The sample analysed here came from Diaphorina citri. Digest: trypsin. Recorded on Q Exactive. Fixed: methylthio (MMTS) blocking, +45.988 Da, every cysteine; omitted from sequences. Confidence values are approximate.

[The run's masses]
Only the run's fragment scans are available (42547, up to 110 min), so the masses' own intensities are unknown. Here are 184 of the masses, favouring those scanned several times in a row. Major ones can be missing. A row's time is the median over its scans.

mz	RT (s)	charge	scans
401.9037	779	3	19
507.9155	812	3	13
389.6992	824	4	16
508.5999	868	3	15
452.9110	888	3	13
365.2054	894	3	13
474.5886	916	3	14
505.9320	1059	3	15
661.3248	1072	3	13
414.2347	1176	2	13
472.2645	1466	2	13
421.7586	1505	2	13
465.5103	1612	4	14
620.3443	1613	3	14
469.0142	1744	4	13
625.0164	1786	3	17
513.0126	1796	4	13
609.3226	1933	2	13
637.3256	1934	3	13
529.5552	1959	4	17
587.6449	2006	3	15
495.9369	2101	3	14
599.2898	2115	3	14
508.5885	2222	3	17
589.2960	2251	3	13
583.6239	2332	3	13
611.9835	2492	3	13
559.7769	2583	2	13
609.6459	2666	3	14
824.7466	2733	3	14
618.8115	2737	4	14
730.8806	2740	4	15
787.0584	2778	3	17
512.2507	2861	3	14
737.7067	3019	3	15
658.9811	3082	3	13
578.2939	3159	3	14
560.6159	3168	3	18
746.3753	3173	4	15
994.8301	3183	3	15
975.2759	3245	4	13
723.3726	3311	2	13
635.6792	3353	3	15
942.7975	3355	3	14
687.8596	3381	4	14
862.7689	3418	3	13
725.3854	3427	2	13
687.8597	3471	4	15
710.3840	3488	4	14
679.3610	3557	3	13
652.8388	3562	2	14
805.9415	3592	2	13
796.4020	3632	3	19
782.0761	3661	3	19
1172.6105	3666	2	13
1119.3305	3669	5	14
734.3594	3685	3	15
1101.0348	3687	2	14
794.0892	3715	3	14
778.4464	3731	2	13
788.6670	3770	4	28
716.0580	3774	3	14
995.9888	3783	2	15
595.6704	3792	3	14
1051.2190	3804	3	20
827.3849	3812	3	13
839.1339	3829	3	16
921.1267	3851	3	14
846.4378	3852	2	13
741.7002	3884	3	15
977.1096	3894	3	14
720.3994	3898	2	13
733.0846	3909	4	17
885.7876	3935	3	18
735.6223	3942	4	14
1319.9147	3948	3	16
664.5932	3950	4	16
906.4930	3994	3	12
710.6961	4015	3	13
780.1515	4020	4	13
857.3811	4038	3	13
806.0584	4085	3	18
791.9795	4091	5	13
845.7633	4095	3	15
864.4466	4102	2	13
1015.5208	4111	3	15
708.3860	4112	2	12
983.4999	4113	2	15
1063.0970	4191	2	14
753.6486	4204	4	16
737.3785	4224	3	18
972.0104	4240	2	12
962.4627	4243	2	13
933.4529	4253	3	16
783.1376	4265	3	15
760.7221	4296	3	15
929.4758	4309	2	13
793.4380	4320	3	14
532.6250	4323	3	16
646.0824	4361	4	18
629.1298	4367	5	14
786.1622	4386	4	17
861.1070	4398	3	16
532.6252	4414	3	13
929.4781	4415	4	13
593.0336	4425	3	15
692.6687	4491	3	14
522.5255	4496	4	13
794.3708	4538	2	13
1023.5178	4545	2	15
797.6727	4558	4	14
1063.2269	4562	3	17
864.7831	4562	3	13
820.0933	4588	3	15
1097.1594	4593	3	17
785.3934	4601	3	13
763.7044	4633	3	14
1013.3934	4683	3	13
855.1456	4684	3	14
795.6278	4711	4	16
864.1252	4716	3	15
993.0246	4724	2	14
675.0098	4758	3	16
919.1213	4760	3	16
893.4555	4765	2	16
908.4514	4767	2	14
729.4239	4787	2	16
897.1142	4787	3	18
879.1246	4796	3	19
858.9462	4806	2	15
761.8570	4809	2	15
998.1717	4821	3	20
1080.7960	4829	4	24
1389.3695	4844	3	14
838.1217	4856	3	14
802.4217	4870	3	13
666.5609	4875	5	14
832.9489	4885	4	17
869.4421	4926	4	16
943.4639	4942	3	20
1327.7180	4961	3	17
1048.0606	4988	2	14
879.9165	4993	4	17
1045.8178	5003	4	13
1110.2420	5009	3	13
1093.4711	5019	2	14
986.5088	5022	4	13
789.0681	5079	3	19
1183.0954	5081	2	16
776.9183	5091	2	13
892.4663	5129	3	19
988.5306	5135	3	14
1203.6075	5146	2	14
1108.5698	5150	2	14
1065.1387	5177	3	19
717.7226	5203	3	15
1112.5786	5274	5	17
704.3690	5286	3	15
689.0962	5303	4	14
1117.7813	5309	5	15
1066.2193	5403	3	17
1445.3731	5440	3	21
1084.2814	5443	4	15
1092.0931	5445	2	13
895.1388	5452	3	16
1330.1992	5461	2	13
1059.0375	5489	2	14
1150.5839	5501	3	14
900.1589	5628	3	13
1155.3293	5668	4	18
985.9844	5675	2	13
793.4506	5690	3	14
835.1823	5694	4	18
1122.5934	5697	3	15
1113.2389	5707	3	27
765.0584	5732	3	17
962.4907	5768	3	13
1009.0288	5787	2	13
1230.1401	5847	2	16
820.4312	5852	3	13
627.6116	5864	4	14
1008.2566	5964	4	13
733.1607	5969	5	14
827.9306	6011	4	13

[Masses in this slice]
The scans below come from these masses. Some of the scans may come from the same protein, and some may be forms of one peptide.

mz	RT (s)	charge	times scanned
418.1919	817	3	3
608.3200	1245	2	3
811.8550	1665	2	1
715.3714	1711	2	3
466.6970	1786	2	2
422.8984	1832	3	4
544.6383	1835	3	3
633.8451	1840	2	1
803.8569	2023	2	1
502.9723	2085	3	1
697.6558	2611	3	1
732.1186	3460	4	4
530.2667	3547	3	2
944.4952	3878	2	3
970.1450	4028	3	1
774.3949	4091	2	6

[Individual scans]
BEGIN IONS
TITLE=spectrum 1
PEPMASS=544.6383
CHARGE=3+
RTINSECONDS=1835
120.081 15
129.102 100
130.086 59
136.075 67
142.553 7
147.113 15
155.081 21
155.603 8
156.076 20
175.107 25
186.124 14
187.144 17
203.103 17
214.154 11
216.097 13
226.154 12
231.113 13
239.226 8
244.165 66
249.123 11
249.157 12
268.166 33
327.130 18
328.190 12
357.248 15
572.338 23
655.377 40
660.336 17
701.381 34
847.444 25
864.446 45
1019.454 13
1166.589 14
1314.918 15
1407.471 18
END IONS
Fragment assignments: y1 +K at 147.113, y2 +P at 244.165, y3 +L at 357.248, y5 +SQ at 572.338, y6 +E at 701.381, y7 +Y at 864.446, b2 +TT at 203.103, b7 at 655.377, b7^2+ at 328.190, y1-18 at 129.102, y1-17 at 130.086, y2-18 at 226.154, a2 at 175.107, int PG at 155.081, int GK at 186.124, int SQ at 216.097, int PGI at 268.166, Y immonium at 136.075
Top hit: TTGKPGIIYESQLPK (99%)
Source protein: LOW QUALITY PROTEIN: titin (LOC103524768, A0A3Q0IN52)

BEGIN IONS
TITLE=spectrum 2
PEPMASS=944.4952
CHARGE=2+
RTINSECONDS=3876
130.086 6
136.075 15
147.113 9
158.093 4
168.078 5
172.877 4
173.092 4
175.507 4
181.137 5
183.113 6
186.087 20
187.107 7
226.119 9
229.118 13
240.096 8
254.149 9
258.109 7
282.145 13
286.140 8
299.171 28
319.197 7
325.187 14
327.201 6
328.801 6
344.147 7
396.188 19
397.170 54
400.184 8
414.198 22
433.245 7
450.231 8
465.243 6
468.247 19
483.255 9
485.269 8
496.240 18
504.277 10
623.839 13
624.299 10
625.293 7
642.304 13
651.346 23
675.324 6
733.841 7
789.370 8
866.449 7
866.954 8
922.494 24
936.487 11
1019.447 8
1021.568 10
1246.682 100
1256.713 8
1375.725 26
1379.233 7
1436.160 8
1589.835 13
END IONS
Fragment assignments: y1 +K at 147.113, y3 +AT at 319.197, y4 +N at 433.245, y5 +A at 504.277, y6 +F at 651.346, y9 +SAI at 922.494, y10 +V at 1021.568, y12 +PQ at 1246.682, y12^2+ at 623.839, y13 +E at 1375.725, y15 +DV at 1589.835, b2 +QG at 186.087, b3 +I at 299.171, b4 +D at 414.198, b6 +VE at 642.304, y1-17 at 130.086, b2-18 at 168.078, b3-17 at 282.145, b4-18 at 396.188, b4-17 at 397.170, b5-17 at 496.240, b6-18 at 624.299, a2 at 158.093, int AT at 173.092, int VS at 187.107, int PQ at 226.119, int ID at 229.118, int GID at 286.140, int PQV at 325.187, int DVE at 344.147, int PQVSA at 483.255
Top hit: QGIDVEPQVSAIFANATK (99%)
Source protein: LOW QUALITY PROTEIN: titin (LOC103524768, A0A3Q0IN52)

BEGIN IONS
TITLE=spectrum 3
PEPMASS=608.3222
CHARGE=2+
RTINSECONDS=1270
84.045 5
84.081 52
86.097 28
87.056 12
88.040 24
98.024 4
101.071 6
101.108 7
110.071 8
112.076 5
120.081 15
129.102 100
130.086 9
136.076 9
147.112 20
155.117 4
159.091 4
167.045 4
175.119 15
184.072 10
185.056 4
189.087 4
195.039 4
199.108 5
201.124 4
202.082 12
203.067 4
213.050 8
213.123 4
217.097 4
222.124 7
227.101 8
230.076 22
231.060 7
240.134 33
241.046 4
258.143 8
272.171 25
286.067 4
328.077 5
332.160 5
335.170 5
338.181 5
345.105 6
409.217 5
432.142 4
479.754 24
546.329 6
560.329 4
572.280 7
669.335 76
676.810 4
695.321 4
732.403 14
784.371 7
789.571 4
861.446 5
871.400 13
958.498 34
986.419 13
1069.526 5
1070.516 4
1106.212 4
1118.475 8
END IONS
Fragment assignments: y1 +K at 147.112, y5 at 546.329, y6 +W at 732.403, y7 +E at 861.446, y8 +P at 958.498, y8^2+ at 479.754, b2 +KE at 258.143, b9 at 1069.526, y1-18 at 129.102, y1-17 at 130.086, y9-17 at 1070.516, b2-18 at 240.134, a1 at 101.108, E-18 immonium at 84.045, K-17 immonium at 84.081, Q immonium at 101.071, W immonium at 159.091
Top hit: KEPEWTQAVK (99%)
Source protein: LOW QUALITY PROTEIN: titin (LOC103524768, A0A3Q0IN52)

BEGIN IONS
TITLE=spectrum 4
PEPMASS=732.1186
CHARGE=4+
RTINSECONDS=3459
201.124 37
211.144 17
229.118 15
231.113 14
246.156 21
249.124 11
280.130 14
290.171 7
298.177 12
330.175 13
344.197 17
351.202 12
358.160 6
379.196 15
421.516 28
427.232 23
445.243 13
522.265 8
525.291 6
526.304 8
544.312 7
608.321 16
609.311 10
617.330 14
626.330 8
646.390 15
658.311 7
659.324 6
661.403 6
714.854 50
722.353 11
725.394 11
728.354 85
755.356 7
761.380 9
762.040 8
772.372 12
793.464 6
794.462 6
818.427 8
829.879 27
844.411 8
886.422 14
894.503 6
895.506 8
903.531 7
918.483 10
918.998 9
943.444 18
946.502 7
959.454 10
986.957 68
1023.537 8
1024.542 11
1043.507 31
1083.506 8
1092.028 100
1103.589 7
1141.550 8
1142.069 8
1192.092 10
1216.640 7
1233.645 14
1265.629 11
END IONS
Fragment assignments: y2 +AR at 246.156, y4 +FE at 522.265, y5 +H at 659.324, y7 +NA at 844.411, y11^2+ at 658.311, y12^2+ +L at 714.854, y13^2+ +D at 772.372, y14^2+ +D at 829.879, y15^2+ +I at 886.422, y16^2+ +N at 943.444, y17^2+ +S at 986.957, y18^2+ +L at 1043.507, y19^2+ +P at 1092.028, y19^3+ at 728.354, y20^2+ +V at 1141.550, y20^3+ at 761.380, y21^2+ +T at 1192.092, y22^2+ +F at 1265.629, y19-17^2+ at 1083.506, b3-17 at 280.130, b4-17 at 379.196, b5-18 at 525.291, b6-18 at 626.330, b7-18 at 725.394, b10-17 at 1023.537, int TV at 201.124, int PL at 211.144, int ID at 229.118, int FT-18 at 231.113, int FT at 249.124, int TVP at 298.177, int PVF at 344.197, int PVFT at 445.243, int PVFTV at 544.312
Top hit: QAPVFTVPLSNIDDLREGENAHFEAR (99%)
Source protein: LOW QUALITY PROTEIN: titin (LOC103524768, A0A3Q0IN52)

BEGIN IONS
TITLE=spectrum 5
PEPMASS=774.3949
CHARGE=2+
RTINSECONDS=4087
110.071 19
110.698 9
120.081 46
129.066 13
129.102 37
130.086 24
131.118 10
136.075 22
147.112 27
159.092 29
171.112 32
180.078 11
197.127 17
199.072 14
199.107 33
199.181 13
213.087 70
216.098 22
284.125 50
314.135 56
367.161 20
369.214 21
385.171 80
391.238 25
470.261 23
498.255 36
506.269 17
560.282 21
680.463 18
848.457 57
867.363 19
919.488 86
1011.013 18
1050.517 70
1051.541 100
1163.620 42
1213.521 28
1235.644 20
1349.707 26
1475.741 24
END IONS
Fragment assignments: y1 +K at 147.112, y3 +MI at 391.238, y4 +D at 506.269, y8 at 848.457, y9 +A at 919.488, y10 +M at 1050.517, y11 +L at 1163.620, y13 +DA at 1349.707, b2 +TP at 199.107, b3 +D at 314.135, b4 +A at 385.171, b5 +L at 498.255, y1-18 at 129.102, y1-17 at 130.086, y5-17 at 560.282, b4-18 at 367.161, a2 at 171.112, a5 at 470.261, int AG at 129.066, int PD at 213.087, int PDA at 284.125
Top hit: TPDALMAGTIADMIK (99%)
Source protein: LOW QUALITY PROTEIN: titin (LOC103524768, A0A3Q0IN52)

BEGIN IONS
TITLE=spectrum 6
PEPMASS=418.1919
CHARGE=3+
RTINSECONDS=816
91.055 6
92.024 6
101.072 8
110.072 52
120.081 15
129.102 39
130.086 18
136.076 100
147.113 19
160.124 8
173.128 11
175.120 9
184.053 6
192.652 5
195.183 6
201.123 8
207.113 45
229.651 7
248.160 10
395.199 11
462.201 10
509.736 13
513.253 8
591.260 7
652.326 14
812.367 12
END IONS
Fragment assignments: y1 +K at 147.113, y2 +T at 248.160, y6 at 652.326, y7^2+ +H at 395.199, y9^2+ +ND at 509.736, y10^2+ +Y at 591.260, y1-18 at 129.102, y1-17 at 130.086, a2 at 207.113, H immonium at 110.072, F immonium at 120.081, Y immonium at 136.076
Top hit: AYNDHGEAFTK (99%)
Source protein: LOW QUALITY PROTEIN: titin (LOC103524768, A0A3Q0IN52)

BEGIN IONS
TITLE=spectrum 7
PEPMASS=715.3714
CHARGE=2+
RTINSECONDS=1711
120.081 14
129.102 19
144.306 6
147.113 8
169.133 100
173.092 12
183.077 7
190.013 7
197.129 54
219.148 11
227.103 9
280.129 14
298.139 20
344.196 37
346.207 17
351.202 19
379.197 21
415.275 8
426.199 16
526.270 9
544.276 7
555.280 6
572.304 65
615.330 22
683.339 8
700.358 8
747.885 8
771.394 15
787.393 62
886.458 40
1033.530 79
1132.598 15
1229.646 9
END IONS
Fragment assignments: y1 +K at 147.113, y3 +AQ at 346.207, y5 +PE at 572.304, y6 +Q at 700.358, y7 +S at 787.393, y8 +V at 886.458, y9 +F at 1033.530, y10 +V at 1132.598, y11 +P at 1229.646, y11^2+ at 615.330, b3 +EAP at 298.139, b5 +VF at 544.276, y1-18 at 129.102, y5-17 at 555.280, y6-17 at 683.339, b2-18 at 183.077, b3-18 at 280.129, b4-18 at 379.197, b5-18 at 526.270, a2 at 173.092, int PV-28 at 169.133, int PV at 197.129, int PE at 227.103, int PVF at 344.196, int QPEA at 426.199, F immonium at 120.081
Top hit: EAPVFVSQPEAQK (99%)
Source protein: LOW QUALITY PROTEIN: titin (LOC103524768, A0A3Q0IN52)

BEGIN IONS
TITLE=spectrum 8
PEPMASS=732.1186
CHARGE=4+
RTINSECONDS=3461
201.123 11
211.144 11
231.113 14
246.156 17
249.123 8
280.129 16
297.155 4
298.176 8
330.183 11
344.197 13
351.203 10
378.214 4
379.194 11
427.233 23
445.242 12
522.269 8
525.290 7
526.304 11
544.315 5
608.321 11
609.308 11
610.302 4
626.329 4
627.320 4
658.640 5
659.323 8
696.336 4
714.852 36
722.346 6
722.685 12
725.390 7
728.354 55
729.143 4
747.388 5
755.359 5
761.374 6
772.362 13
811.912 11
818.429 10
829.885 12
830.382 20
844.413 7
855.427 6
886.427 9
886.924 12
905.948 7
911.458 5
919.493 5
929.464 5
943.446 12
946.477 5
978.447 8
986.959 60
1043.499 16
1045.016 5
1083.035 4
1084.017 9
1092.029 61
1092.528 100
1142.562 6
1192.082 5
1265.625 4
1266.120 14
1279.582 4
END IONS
The same precursor as scan 4 and at about the same time. Shared peaks include that scan's y16^2+, y17^2+, y18^2+, y19^2+, y19^3+, y20^3+, y21^2+ and y22^2+.
Fragment assignments: y2 +AR at 246.156, y4 +FE at 522.269, y5 +H at 659.323, y7 +NA at 844.413, y12^2+ at 714.852, y13^2+ +D at 772.362, y14^2+ +D at 829.885, y15^2+ +I at 886.427, y16^2+ +N at 943.446, y17^2+ +S at 986.959, y18^2+ +L at 1043.499, y19^2+ +P at 1092.029, y19^3+ at 728.354, y20^3+ +V at 761.374, y21^2+ +T at 1192.082, y22^2+ +F at 1265.625, b3 +QAP at 297.155, y17-17^2+ at 978.447, y19-18^2+ at 1083.035, b3-17 at 280.129, b4-18 at 378.214, b4-17 at 379.194, b5-18 at 525.290, b6-18 at 626.329, b6-17 at 627.320, b7-18 at 725.390, int TV at 201.123, int PL at 211.144, int FT-18 at 231.113, int FT at 249.123, int TVP at 298.176, int PVF at 344.197, int PVFT at 445.242, int PVFTV at 544.315, y14^2+ isotope at 830.382, y15^2+ isotope at 886.924, y19^2+ isotope at 1092.528
Top hit: QAPVFTVPLSNIDDLREGENAHFEAR (99%)
Source protein: LOW QUALITY PROTEIN: titin (LOC103524768, A0A3Q0IN52)

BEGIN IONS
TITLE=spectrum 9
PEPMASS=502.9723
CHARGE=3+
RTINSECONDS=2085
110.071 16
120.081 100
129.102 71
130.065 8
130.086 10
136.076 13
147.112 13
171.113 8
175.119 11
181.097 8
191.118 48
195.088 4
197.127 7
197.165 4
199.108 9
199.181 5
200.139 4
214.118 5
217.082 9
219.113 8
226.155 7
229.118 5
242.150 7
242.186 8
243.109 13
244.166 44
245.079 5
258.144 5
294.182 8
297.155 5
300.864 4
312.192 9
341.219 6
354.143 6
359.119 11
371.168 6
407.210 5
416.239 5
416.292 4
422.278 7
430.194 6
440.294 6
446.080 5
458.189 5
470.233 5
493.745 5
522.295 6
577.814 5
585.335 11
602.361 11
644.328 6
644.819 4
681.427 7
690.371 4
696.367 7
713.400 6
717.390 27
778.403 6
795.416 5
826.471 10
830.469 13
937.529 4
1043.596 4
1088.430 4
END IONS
Fragment assignments: y1 +K at 147.112, y2 +P at 244.166, y5 +NQV at 585.335, y6 +Q at 713.400, y7 +L at 826.471, b2 +KI at 242.186, b4 +PT at 440.294, b6 +IQ at 681.427, b6^2+ at 341.219, y1-18 at 129.102, y1-17 at 130.086, y2-18 at 226.155, y6-17 at 696.367, b4-18 at 422.278
Top hit: KIPTIQLQNQVPK (99%)
Source protein: LOW QUALITY PROTEIN: titin (LOC103524768, A0A3Q0IN52)

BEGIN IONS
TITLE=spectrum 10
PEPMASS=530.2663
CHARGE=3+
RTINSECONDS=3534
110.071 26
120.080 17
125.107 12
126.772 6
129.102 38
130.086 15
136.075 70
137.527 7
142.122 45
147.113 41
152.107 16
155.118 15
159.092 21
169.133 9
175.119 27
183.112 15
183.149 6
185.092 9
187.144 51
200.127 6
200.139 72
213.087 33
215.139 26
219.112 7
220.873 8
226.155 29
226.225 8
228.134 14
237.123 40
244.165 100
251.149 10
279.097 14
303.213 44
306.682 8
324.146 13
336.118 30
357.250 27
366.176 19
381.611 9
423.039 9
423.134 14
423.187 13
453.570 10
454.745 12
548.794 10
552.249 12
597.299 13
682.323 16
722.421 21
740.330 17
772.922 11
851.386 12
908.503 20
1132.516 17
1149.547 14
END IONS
Fragment assignments: y1 +K at 147.113, y2 +P at 244.165, y3 +I at 357.250, y6 +HLD at 722.421, y7 +W at 908.503, b2 +LT at 215.139, y1-18 at 129.102, y1-17 at 130.086, y2-18 at 226.155, y10-18^2+ at 597.299, a2 at 187.144, int YDG at 336.118, int HLD at 366.176, H immonium at 110.071, Y immonium at 136.075, W immonium at 159.092
Top hit: LTYDGMWHLDIPK (99%)
Source protein: LOW QUALITY PROTEIN: titin (LOC103524768, A0A3Q0IN52)

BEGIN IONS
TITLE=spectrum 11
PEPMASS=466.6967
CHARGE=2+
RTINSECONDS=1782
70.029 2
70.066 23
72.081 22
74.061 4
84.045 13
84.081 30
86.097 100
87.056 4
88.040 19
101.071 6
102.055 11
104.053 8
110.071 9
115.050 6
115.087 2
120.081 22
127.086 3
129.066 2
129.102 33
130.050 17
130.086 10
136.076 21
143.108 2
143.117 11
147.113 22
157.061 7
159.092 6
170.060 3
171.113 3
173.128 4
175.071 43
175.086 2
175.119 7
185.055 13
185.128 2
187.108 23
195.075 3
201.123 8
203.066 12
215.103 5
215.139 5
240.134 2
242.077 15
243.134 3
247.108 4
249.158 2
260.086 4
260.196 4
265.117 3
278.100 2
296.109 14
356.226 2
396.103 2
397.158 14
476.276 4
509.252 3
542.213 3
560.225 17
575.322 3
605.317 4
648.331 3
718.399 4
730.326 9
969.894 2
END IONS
Fragment assignments: y1 +K at 147.113, y2 +C at 296.109, y3 +T at 397.158, y4 +Y at 560.225, y6 +GL at 730.326, b2 +DS at 203.066, b3 +G at 260.086, y1-18 at 129.102, y1-17 at 130.086, y2-18 at 278.100, y4-18 at 542.213, b2-18 at 185.055, b3-18 at 242.077, a1 at 88.040, a2 at 175.071, int GL-28 at 143.117, int GL at 171.113, int YT-18 at 247.108, int YT at 265.117, T immonium at 74.061, K-17 immonium at 84.081, L/I immonium at 86.097, Y immonium at 136.076
Top hit: DSGLYTCK (99%)
Source protein: LOW QUALITY PROTEIN: titin (LOC103524768, A0A3Q0IN52)

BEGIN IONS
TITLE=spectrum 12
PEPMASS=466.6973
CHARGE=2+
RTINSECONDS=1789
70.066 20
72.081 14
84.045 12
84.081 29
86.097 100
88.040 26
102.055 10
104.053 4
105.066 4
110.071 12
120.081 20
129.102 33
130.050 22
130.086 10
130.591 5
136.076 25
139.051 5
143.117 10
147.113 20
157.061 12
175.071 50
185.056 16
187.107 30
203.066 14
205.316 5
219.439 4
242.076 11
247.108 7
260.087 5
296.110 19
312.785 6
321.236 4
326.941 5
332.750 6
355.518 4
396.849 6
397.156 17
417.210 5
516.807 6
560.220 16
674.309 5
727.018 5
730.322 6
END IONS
The same precursor as scan 11 and at about the same time. Shared peaks include scan 11's b2, b3, y1, y2, y3, y4 and y6.
Fragment assignments: y1 +K at 147.113, y2 +C at 296.110, y3 +T at 397.156, y4 +Y at 560.220, y6 +GL at 730.322, b2 +DS at 203.066, b3 +G at 260.087, y1-18 at 129.102, y1-17 at 130.086, b2-18 at 185.056, b3-18 at 242.076, a1 at 88.040, a2 at 175.071, K-17 immonium at 84.081, L/I immonium at 86.097, Y immonium at 136.076
Top hit: DSGLYTCK (99%)
Source protein: LOW QUALITY PROTEIN: titin (LOC103524768, A0A3Q0IN52)

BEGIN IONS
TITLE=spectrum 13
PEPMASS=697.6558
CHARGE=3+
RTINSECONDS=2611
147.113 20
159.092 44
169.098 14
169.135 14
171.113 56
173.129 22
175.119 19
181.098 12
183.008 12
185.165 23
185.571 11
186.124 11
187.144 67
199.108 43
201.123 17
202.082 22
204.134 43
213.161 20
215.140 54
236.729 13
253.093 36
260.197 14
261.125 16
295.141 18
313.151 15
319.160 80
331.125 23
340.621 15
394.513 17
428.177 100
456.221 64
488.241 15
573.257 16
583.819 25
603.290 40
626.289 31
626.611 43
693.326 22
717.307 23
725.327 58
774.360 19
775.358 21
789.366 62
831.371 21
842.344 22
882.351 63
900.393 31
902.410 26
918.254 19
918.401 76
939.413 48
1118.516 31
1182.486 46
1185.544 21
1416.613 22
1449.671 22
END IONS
Fragment assignments: y1 +K at 147.113, y2 +G at 204.134, y3 +N(deam) at 319.160, y4 +H at 456.221, y5 +F at 603.290, y6 +W at 789.366, y7 +E at 918.401, y9 +TV at 1118.516, y12 +PSM(ox) at 1449.671, y12^2+ at 725.327, b2 +LT at 215.140, y2-18 at 186.124, y7-18 at 900.393, y12-64^2+ at 693.326, a2 at 187.144, int PTN-18 at 295.141, int PTN at 313.151, int TND at 331.125, int PTND at 428.177, W immonium at 159.092
Top hit: LTPTNDPSM(ox)TVEWFHN(deam)GK (90%) or LTPTNDP(ox)SMTVEWFHN(deam)GK (5%)
Source protein: LOW QUALITY PROTEIN: titin (LOC103524768, A0A3Q0IN52)

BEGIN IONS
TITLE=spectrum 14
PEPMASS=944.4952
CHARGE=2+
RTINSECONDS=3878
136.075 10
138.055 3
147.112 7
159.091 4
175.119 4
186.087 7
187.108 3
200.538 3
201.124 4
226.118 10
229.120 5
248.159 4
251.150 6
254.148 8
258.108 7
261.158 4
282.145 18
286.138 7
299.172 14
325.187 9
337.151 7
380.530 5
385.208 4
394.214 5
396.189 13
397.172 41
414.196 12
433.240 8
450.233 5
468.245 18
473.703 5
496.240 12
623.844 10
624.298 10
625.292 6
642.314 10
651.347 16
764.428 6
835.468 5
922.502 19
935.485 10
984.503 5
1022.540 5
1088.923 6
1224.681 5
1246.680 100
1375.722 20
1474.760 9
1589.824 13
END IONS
The same precursor as scan 2 and at about the same time. The peaks in common include that scan's y1, y4, y6, y9, y12, y12^2+, y13 and y15.
Fragment assignments: y1 +K at 147.112, y2 +T at 248.159, y4 +NA at 433.240, y6 +FA at 651.347, y7 +I at 764.428, y8 +A at 835.468, y9 +S at 922.502, y12 +PQV at 1246.680, y12^2+ at 623.844, y13 +E at 1375.722, y15 +DV at 1589.824, b2 +QG at 186.087, b3 +I at 299.172, b4 +D at 414.196, b6 +VE at 642.314, b3-17 at 282.145, b4-18 at 396.189, b4-17 at 397.172, b5-17 at 496.240, b6-18 at 624.298, parent-18^2+ at 935.485, int VS at 187.108, int ID-28 at 201.124, int PQ at 226.118, int ID at 229.120, int IF at 261.158, int GID at 286.138, int PQV at 325.187, int GIDV at 385.208
Top hit: QGIDVEPQVSAIFANATK (99%)
Source protein: LOW QUALITY PROTEIN: titin (LOC103524768, A0A3Q0IN52)

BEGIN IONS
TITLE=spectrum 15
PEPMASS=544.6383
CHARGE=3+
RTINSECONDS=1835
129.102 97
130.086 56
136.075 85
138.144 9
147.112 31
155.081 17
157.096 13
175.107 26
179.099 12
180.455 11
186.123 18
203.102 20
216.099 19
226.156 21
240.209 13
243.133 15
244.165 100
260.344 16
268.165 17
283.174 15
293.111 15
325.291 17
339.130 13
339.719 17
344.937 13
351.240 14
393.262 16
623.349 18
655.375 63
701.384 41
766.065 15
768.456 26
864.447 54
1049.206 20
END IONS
Same precursor as scan 1 and at about the same time. Shared peaks include scan 1's b2, b7, y1, y2, y6 and y7.
Fragment assignments: y1 +K at 147.112, y2 +P at 244.165, y6 at 701.384, y7 +Y at 864.447, b2 +TT at 203.102, b7 at 655.375, b8 +I at 768.456, y1-18 at 129.102, y1-17 at 130.086, y2-18 at 226.156, a2 at 175.107, int PG at 155.081, int GK at 186.123, int SQ at 216.099, int PGI at 268.165, int GKP at 283.174, int YE at 293.111, Y immonium at 136.075
Top hit: TTGKPGIIYESQLPK (90%)
Source protein: LOW QUALITY PROTEIN: titin (LOC103524768, A0A3Q0IN52)

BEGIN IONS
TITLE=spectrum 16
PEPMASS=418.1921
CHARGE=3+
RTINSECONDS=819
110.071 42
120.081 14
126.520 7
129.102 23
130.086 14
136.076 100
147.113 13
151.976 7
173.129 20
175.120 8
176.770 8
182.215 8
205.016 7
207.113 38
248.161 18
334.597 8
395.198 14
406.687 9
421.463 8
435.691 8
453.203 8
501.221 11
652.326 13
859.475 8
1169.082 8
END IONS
The same precursor as scan 6 and at about the same time. Shared peaks include scan 6's y1, y2, y6 and y7^2+.
Fragment assignments: y1 +K at 147.113, y2 +T at 248.161, y6 at 652.326, y7^2+ +H at 395.198, y1-18 at 129.102, y1-17 at 130.086, y9-17^2+ at 501.221, a2 at 207.113, H immonium at 110.071, F immonium at 120.081, Y immonium at 136.076
Top hit: AYNDHGEAFTK (90%)
Source protein: LOW QUALITY PROTEIN: titin (LOC103524768, A0A3Q0IN52)

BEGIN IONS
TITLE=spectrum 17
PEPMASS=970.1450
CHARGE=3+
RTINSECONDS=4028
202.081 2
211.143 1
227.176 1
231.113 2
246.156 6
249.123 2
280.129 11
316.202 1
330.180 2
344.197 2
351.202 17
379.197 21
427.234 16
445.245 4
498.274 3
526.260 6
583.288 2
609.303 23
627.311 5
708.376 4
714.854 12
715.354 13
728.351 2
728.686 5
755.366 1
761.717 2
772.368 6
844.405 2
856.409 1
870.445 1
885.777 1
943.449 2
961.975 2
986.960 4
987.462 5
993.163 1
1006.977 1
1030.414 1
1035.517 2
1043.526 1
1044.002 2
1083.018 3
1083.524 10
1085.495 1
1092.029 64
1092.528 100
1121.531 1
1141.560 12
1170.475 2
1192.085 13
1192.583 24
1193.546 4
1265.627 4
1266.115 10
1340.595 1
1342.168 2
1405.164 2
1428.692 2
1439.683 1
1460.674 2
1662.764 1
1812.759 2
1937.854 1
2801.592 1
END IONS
Compared with scan 4, this peptide measures about 17.03 Da lighter. The peaks in common include that scan's y12^2+, y13^2+, y16^2+, y17^2+, y19^2+, y20^2+, y21^2+ and y22^2+.
Fragment assignments: y2 +AR at 246.156, y7 at 844.405, y12 at 1428.692, y12^2+ at 714.854, y13^2+ +D at 772.368, y16^2+ +NID at 943.449, y17^2+ +S at 986.960, y19^2+ +PL at 1092.029, y20^2+ +V at 1141.560, y21^2+ +T at 1192.085, y22^2+ +F at 1265.627, b3 +(pyro)-QAP at 280.129, b4 +V at 379.197, b5 +F at 526.260, b6 +T at 627.311, y19-18^2+ at 1083.018, y19-17^2+ at 1083.524, b6-18 at 609.303, b7-18 at 708.376, a4 at 351.202, a5 at 498.274, int SN at 202.081, int PL at 211.143, int FT-18 at 231.113, int FT at 249.123, int PVF at 344.197, int PVFT at 445.245, y12^2+ isotope at 715.354, y17^2+ isotope at 987.462, y19^2+ isotope at 1092.528, y21^2+ isotope at 1192.583
Top hit: (pyro)-QAPVFTVPLSNIDDLREGENAHFEAR (90%)
Source protein: LOW QUALITY PROTEIN: titin (LOC103524768, A0A3Q0IN52)

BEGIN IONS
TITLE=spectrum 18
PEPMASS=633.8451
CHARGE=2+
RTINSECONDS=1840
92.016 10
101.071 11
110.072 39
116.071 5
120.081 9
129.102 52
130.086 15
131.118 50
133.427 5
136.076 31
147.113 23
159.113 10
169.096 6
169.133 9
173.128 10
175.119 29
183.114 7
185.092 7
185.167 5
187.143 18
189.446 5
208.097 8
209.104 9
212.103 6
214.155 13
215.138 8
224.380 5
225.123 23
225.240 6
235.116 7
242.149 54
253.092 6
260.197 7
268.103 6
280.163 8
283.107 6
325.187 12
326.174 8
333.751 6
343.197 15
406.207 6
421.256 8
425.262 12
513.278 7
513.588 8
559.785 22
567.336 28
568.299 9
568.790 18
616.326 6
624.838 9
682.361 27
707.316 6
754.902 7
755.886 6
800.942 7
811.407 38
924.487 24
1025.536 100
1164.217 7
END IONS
Fragment assignments: y1 +R at 175.119, y3 +HL at 425.262, y5 +AA at 567.336, y6 +D at 682.361, y7 +E at 811.407, y7^2+ at 406.207, y8 +L at 924.487, y9 +T at 1025.536, y9^2+ at 513.278, b2 +IQ at 242.149, b3 +T at 343.197, y10-17^2+ at 568.790, b2-17 at 225.123, b3-18 at 325.187, b3-17 at 326.174, b5-17 at 568.299, a2 at 214.155, parent-18^2+ at 624.838, int TL-28 at 187.143, int AH at 209.104, int TL at 215.138, Q immonium at 101.071, H immonium at 110.072
Top hit: IQTLEDAAHLR (99%)
Source protein: LOW QUALITY PROTEIN: titin (LOC103524768, A0A3Q0IN52)

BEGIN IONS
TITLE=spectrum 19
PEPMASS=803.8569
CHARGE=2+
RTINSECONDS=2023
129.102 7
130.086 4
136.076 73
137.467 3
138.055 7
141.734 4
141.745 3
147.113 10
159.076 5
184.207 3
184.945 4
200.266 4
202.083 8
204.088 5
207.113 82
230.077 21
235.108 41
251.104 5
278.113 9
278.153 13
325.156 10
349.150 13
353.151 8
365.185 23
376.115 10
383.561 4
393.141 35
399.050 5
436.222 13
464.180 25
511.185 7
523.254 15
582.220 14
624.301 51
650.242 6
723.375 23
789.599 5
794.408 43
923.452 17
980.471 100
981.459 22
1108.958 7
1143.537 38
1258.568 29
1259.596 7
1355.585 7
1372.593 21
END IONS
Fragment assignments: y1 +K at 147.113, y2 +M at 278.153, y3 +S at 365.185, y4 +A at 436.222, y5 +S at 523.254, y6 +T at 624.301, y7 +V at 723.375, y8 +A at 794.408, y9 +E at 923.452, y10 +G at 980.471, y11 +Y at 1143.537, y12 +D at 1258.568, y13 +N at 1372.593, b2 +AY at 235.108, b3 +N at 349.150, b4 +D at 464.180, y1-18 at 129.102, y1-17 at 130.086, y13-17 at 1355.585, a2 at 207.113, int SA at 159.076, int ND-28 at 202.083, int ND at 230.077, int YN at 278.113, int YND at 393.141, Y immonium at 136.076
Top hit: AYNDYGEAVTSASMK (99%)
Source protein: LOW QUALITY PROTEIN: titin (LOC103524768, A0A3Q0IN52)

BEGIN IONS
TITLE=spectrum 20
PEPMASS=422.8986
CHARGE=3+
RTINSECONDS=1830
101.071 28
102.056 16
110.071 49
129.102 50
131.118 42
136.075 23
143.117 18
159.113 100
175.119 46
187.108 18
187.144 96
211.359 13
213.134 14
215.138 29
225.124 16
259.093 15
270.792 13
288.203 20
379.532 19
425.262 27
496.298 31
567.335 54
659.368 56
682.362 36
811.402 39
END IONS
Same neutral mass as scan 18, at another charge and at about the same time. Recurring here: scan 18's y1, y3, y5, y6 and y7.
Fragment assignments: y1 +R at 175.119, y2 +L at 288.203, y3 +H at 425.262, y3^2+ at 213.134, y4 +A at 496.298, y5 +A at 567.335, y6 +D at 682.362, y7 +E at 811.402, b2-17 at 225.124, Q immonium at 101.071, E immonium at 102.056, H immonium at 110.071
Top hit: IQTLEDAAHLR (99%)
Source protein: LOW QUALITY PROTEIN: titin (LOC103524768, A0A3Q0IN52)

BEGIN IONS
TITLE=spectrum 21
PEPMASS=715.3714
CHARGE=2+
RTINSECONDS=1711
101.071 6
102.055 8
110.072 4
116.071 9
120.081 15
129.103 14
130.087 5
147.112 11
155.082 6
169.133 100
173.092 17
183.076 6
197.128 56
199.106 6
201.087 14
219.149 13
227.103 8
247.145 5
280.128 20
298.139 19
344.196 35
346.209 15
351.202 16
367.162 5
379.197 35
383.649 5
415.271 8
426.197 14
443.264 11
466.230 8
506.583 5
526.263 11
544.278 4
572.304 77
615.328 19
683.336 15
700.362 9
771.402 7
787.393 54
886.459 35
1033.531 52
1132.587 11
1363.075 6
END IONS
Same precursor as scan 7 and at about the same time. The peaks in common include that scan's y3, y5, y6, y7, y8, y9, y10 and y11^2+.
Fragment assignments: y1 +K at 147.112, y3 +AQ at 346.209, y5 +PE at 572.304, y6 +Q at 700.362, y7 +S at 787.393, y8 +V at 886.459, y9 +F at 1033.531, y10 +V at 1132.587, y11^2+ +P at 615.328, b2 +EA at 201.087, b3 +P at 298.139, b5 +VF at 544.278, y1-18 at 129.103, y1-17 at 130.087, y6-17 at 683.336, b2-18 at 183.076, b3-18 at 280.128, b4-18 at 379.197, b5-18 at 526.263, a1 at 102.055, a2 at 173.092, int PV-28 at 169.133, int PV at 197.128, int PE-28 at 199.106, int VF-28 at 219.149, int PE at 227.103, int VF at 247.145, int PVF at 344.196, int QPEA at 426.197, int PVFV at 443.264, Q immonium at 101.071, F immonium at 120.081
Top hit: EAPVFVSQPEAQK (99%)
Source protein: LOW QUALITY PROTEIN: titin (LOC103524768, A0A3Q0IN52)

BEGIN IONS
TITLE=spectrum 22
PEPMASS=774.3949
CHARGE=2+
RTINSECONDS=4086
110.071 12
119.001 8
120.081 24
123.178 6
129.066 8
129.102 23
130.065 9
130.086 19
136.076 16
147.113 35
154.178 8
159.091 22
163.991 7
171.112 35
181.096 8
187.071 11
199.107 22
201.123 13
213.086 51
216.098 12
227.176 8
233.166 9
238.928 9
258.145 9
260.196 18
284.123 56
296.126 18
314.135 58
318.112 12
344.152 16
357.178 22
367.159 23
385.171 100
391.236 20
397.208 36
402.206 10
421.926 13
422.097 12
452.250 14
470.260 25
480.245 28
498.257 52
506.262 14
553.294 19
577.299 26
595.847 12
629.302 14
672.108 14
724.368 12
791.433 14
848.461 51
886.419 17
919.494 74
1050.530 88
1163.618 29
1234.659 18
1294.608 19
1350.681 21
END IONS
The same precursor as scan 5 and at about the same time. Recurring here: scan 5's b5, y1, y3, y4, y8, y9, y10 and y11.
Fragment assignments: y1 +K at 147.113, y2 +I at 260.196, y3 +M at 391.236, y4 +D at 506.262, y5 +A at 577.299, y7 +TI at 791.433, y8 +G at 848.461, y9 +A at 919.494, y10 +M at 1050.530, y11 +L at 1163.618, y12 +A at 1234.659, b2 +TP at 199.107, b3 +D at 314.135, b4 +A at 385.171, b5 +L at 498.257, b6 +M at 629.302, y1-18 at 129.102, y1-17 at 130.086, b2-18 at 181.096, b3-18 at 296.126, b4-18 at 367.159, b5-18 at 480.245, a2 at 171.112, a4 at 357.178, a5 at 470.260, int AG at 129.066, int DA at 187.071, int PD at 213.086, int PDA at 284.123, int ADM at 318.112, int PDAL at 397.208
Top hit: TPDALMAGTIADMIK (99%)
Source protein: LOW QUALITY PROTEIN: titin (LOC103524768, A0A3Q0IN52)

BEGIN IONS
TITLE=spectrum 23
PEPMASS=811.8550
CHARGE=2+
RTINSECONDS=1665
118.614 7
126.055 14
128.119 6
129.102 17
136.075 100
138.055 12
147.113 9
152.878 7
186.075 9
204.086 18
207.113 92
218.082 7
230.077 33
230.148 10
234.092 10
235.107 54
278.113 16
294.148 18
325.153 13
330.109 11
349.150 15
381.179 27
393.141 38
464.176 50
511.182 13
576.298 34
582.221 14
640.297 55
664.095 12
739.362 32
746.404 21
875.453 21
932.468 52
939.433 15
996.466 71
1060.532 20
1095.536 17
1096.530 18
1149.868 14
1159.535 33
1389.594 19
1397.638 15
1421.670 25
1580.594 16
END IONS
Compared with scan 19, the neutral mass is about 16.00 Da heavier. Shared peaks include scan 19's b2, b3, b4 and y1. Shifted by that mass: that scan's y2 to 294.148, y3 to 381.179, y6 to 640.297, y7 to 739.362, y10 to 996.466.
Fragment assignments: y1 +K at 147.113, y2 +M(ox) at 294.148, y3 +S at 381.179, y6 +TSA at 640.297, y7 +V at 739.362, y10 +GEA at 996.466, y11 +Y at 1159.535, b2 +AY at 235.107, b3 +N at 349.150, b4 +D at 464.176, y1-18 at 129.102, y2-64 at 230.148, y6-64 at 576.298, y8-64 at 746.404, y10-64 at 932.468, y11-64 at 1095.536, a2 at 207.113, int ND at 230.077, int YN at 278.113, int YND at 393.141, Y immonium at 136.075, y11-64 isotope at 1096.530
Top hit: AYNDYGEAVTSASM(ox)K (99%)
Source protein: LOW QUALITY PROTEIN: titin (LOC103524768, A0A3Q0IN52)

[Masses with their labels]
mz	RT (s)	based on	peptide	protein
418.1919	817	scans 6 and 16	AYNDHGEAFTK	LOW QUALITY PROTEIN: titin (A0A3Q0IN52)
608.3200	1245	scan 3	KEPEWTQAVK	LOW QUALITY PROTEIN: titin (A0A3Q0IN52)
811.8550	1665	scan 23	AYNDYGEAVTSASM(ox)K	LOW QUALITY PROTEIN: titin (A0A3Q0IN52)
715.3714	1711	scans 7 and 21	EAPVFVSQPEAQK	LOW QUALITY PROTEIN: titin (A0A3Q0IN52)
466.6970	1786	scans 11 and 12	DSGLYTCK	LOW QUALITY PROTEIN: titin (A0A3Q0IN52)
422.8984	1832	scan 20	IQTLEDAAHLR	LOW QUALITY PROTEIN: titin (A0A3Q0IN52)
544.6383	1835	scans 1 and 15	TTGKPGIIYESQLPK	LOW QUALITY PROTEIN: titin (A0A3Q0IN52)
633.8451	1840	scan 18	IQTLEDAAHLR	LOW QUALITY PROTEIN: titin (A0A3Q0IN52)
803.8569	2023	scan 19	AYNDYGEAVTSASMK	LOW QUALITY PROTEIN: titin (A0A3Q0IN52)
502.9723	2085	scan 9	KIPTIQLQNQVPK	LOW QUALITY PROTEIN: titin (A0A3Q0IN52)
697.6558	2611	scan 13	LTPTNDPSM(ox)TVEWFHN(deam)GK (site uncertain)	LOW QUALITY PROTEIN: titin (A0A3Q0IN52)
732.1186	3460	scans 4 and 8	QAPVFTVPLSNIDDLREGENAHFEAR	LOW QUALITY PROTEIN: titin (A0A3Q0IN52)
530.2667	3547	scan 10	LTYDGMWHLDIPK	LOW QUALITY PROTEIN: titin (A0A3Q0IN52)
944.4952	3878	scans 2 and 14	QGIDVEPQVSAIFANATK	LOW QUALITY PROTEIN: titin (A0A3Q0IN52)
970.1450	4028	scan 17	(pyro)-QAPVFTVPLSNIDDLREGENAHFEAR	LOW QUALITY PROTEIN: titin (A0A3Q0IN52)
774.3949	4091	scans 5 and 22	TPDALMAGTIADMIK	LOW QUALITY PROTEIN: titin (A0A3Q0IN52)

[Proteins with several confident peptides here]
- Scans 1, 2, 3, 4, 5, 6, 7, 8, 9, 10, 11, 12, 13, 14, 15, 16, 17, 18, 19, 20, 21, 22 and 23: 13 peptides of LOW QUALITY PROTEIN: titin (LOC103524768, A0A3Q0IN52). These scans cover residues 3236-3246, 3257-3282, 3336-3350, 3419-3436, 3464-3471, 3491-3508, 3758-3772, 3779-3788, 3930-3940, 3947-3959, 4089-4103, 4133-4145 and 4183-4195 of its 4619 residues.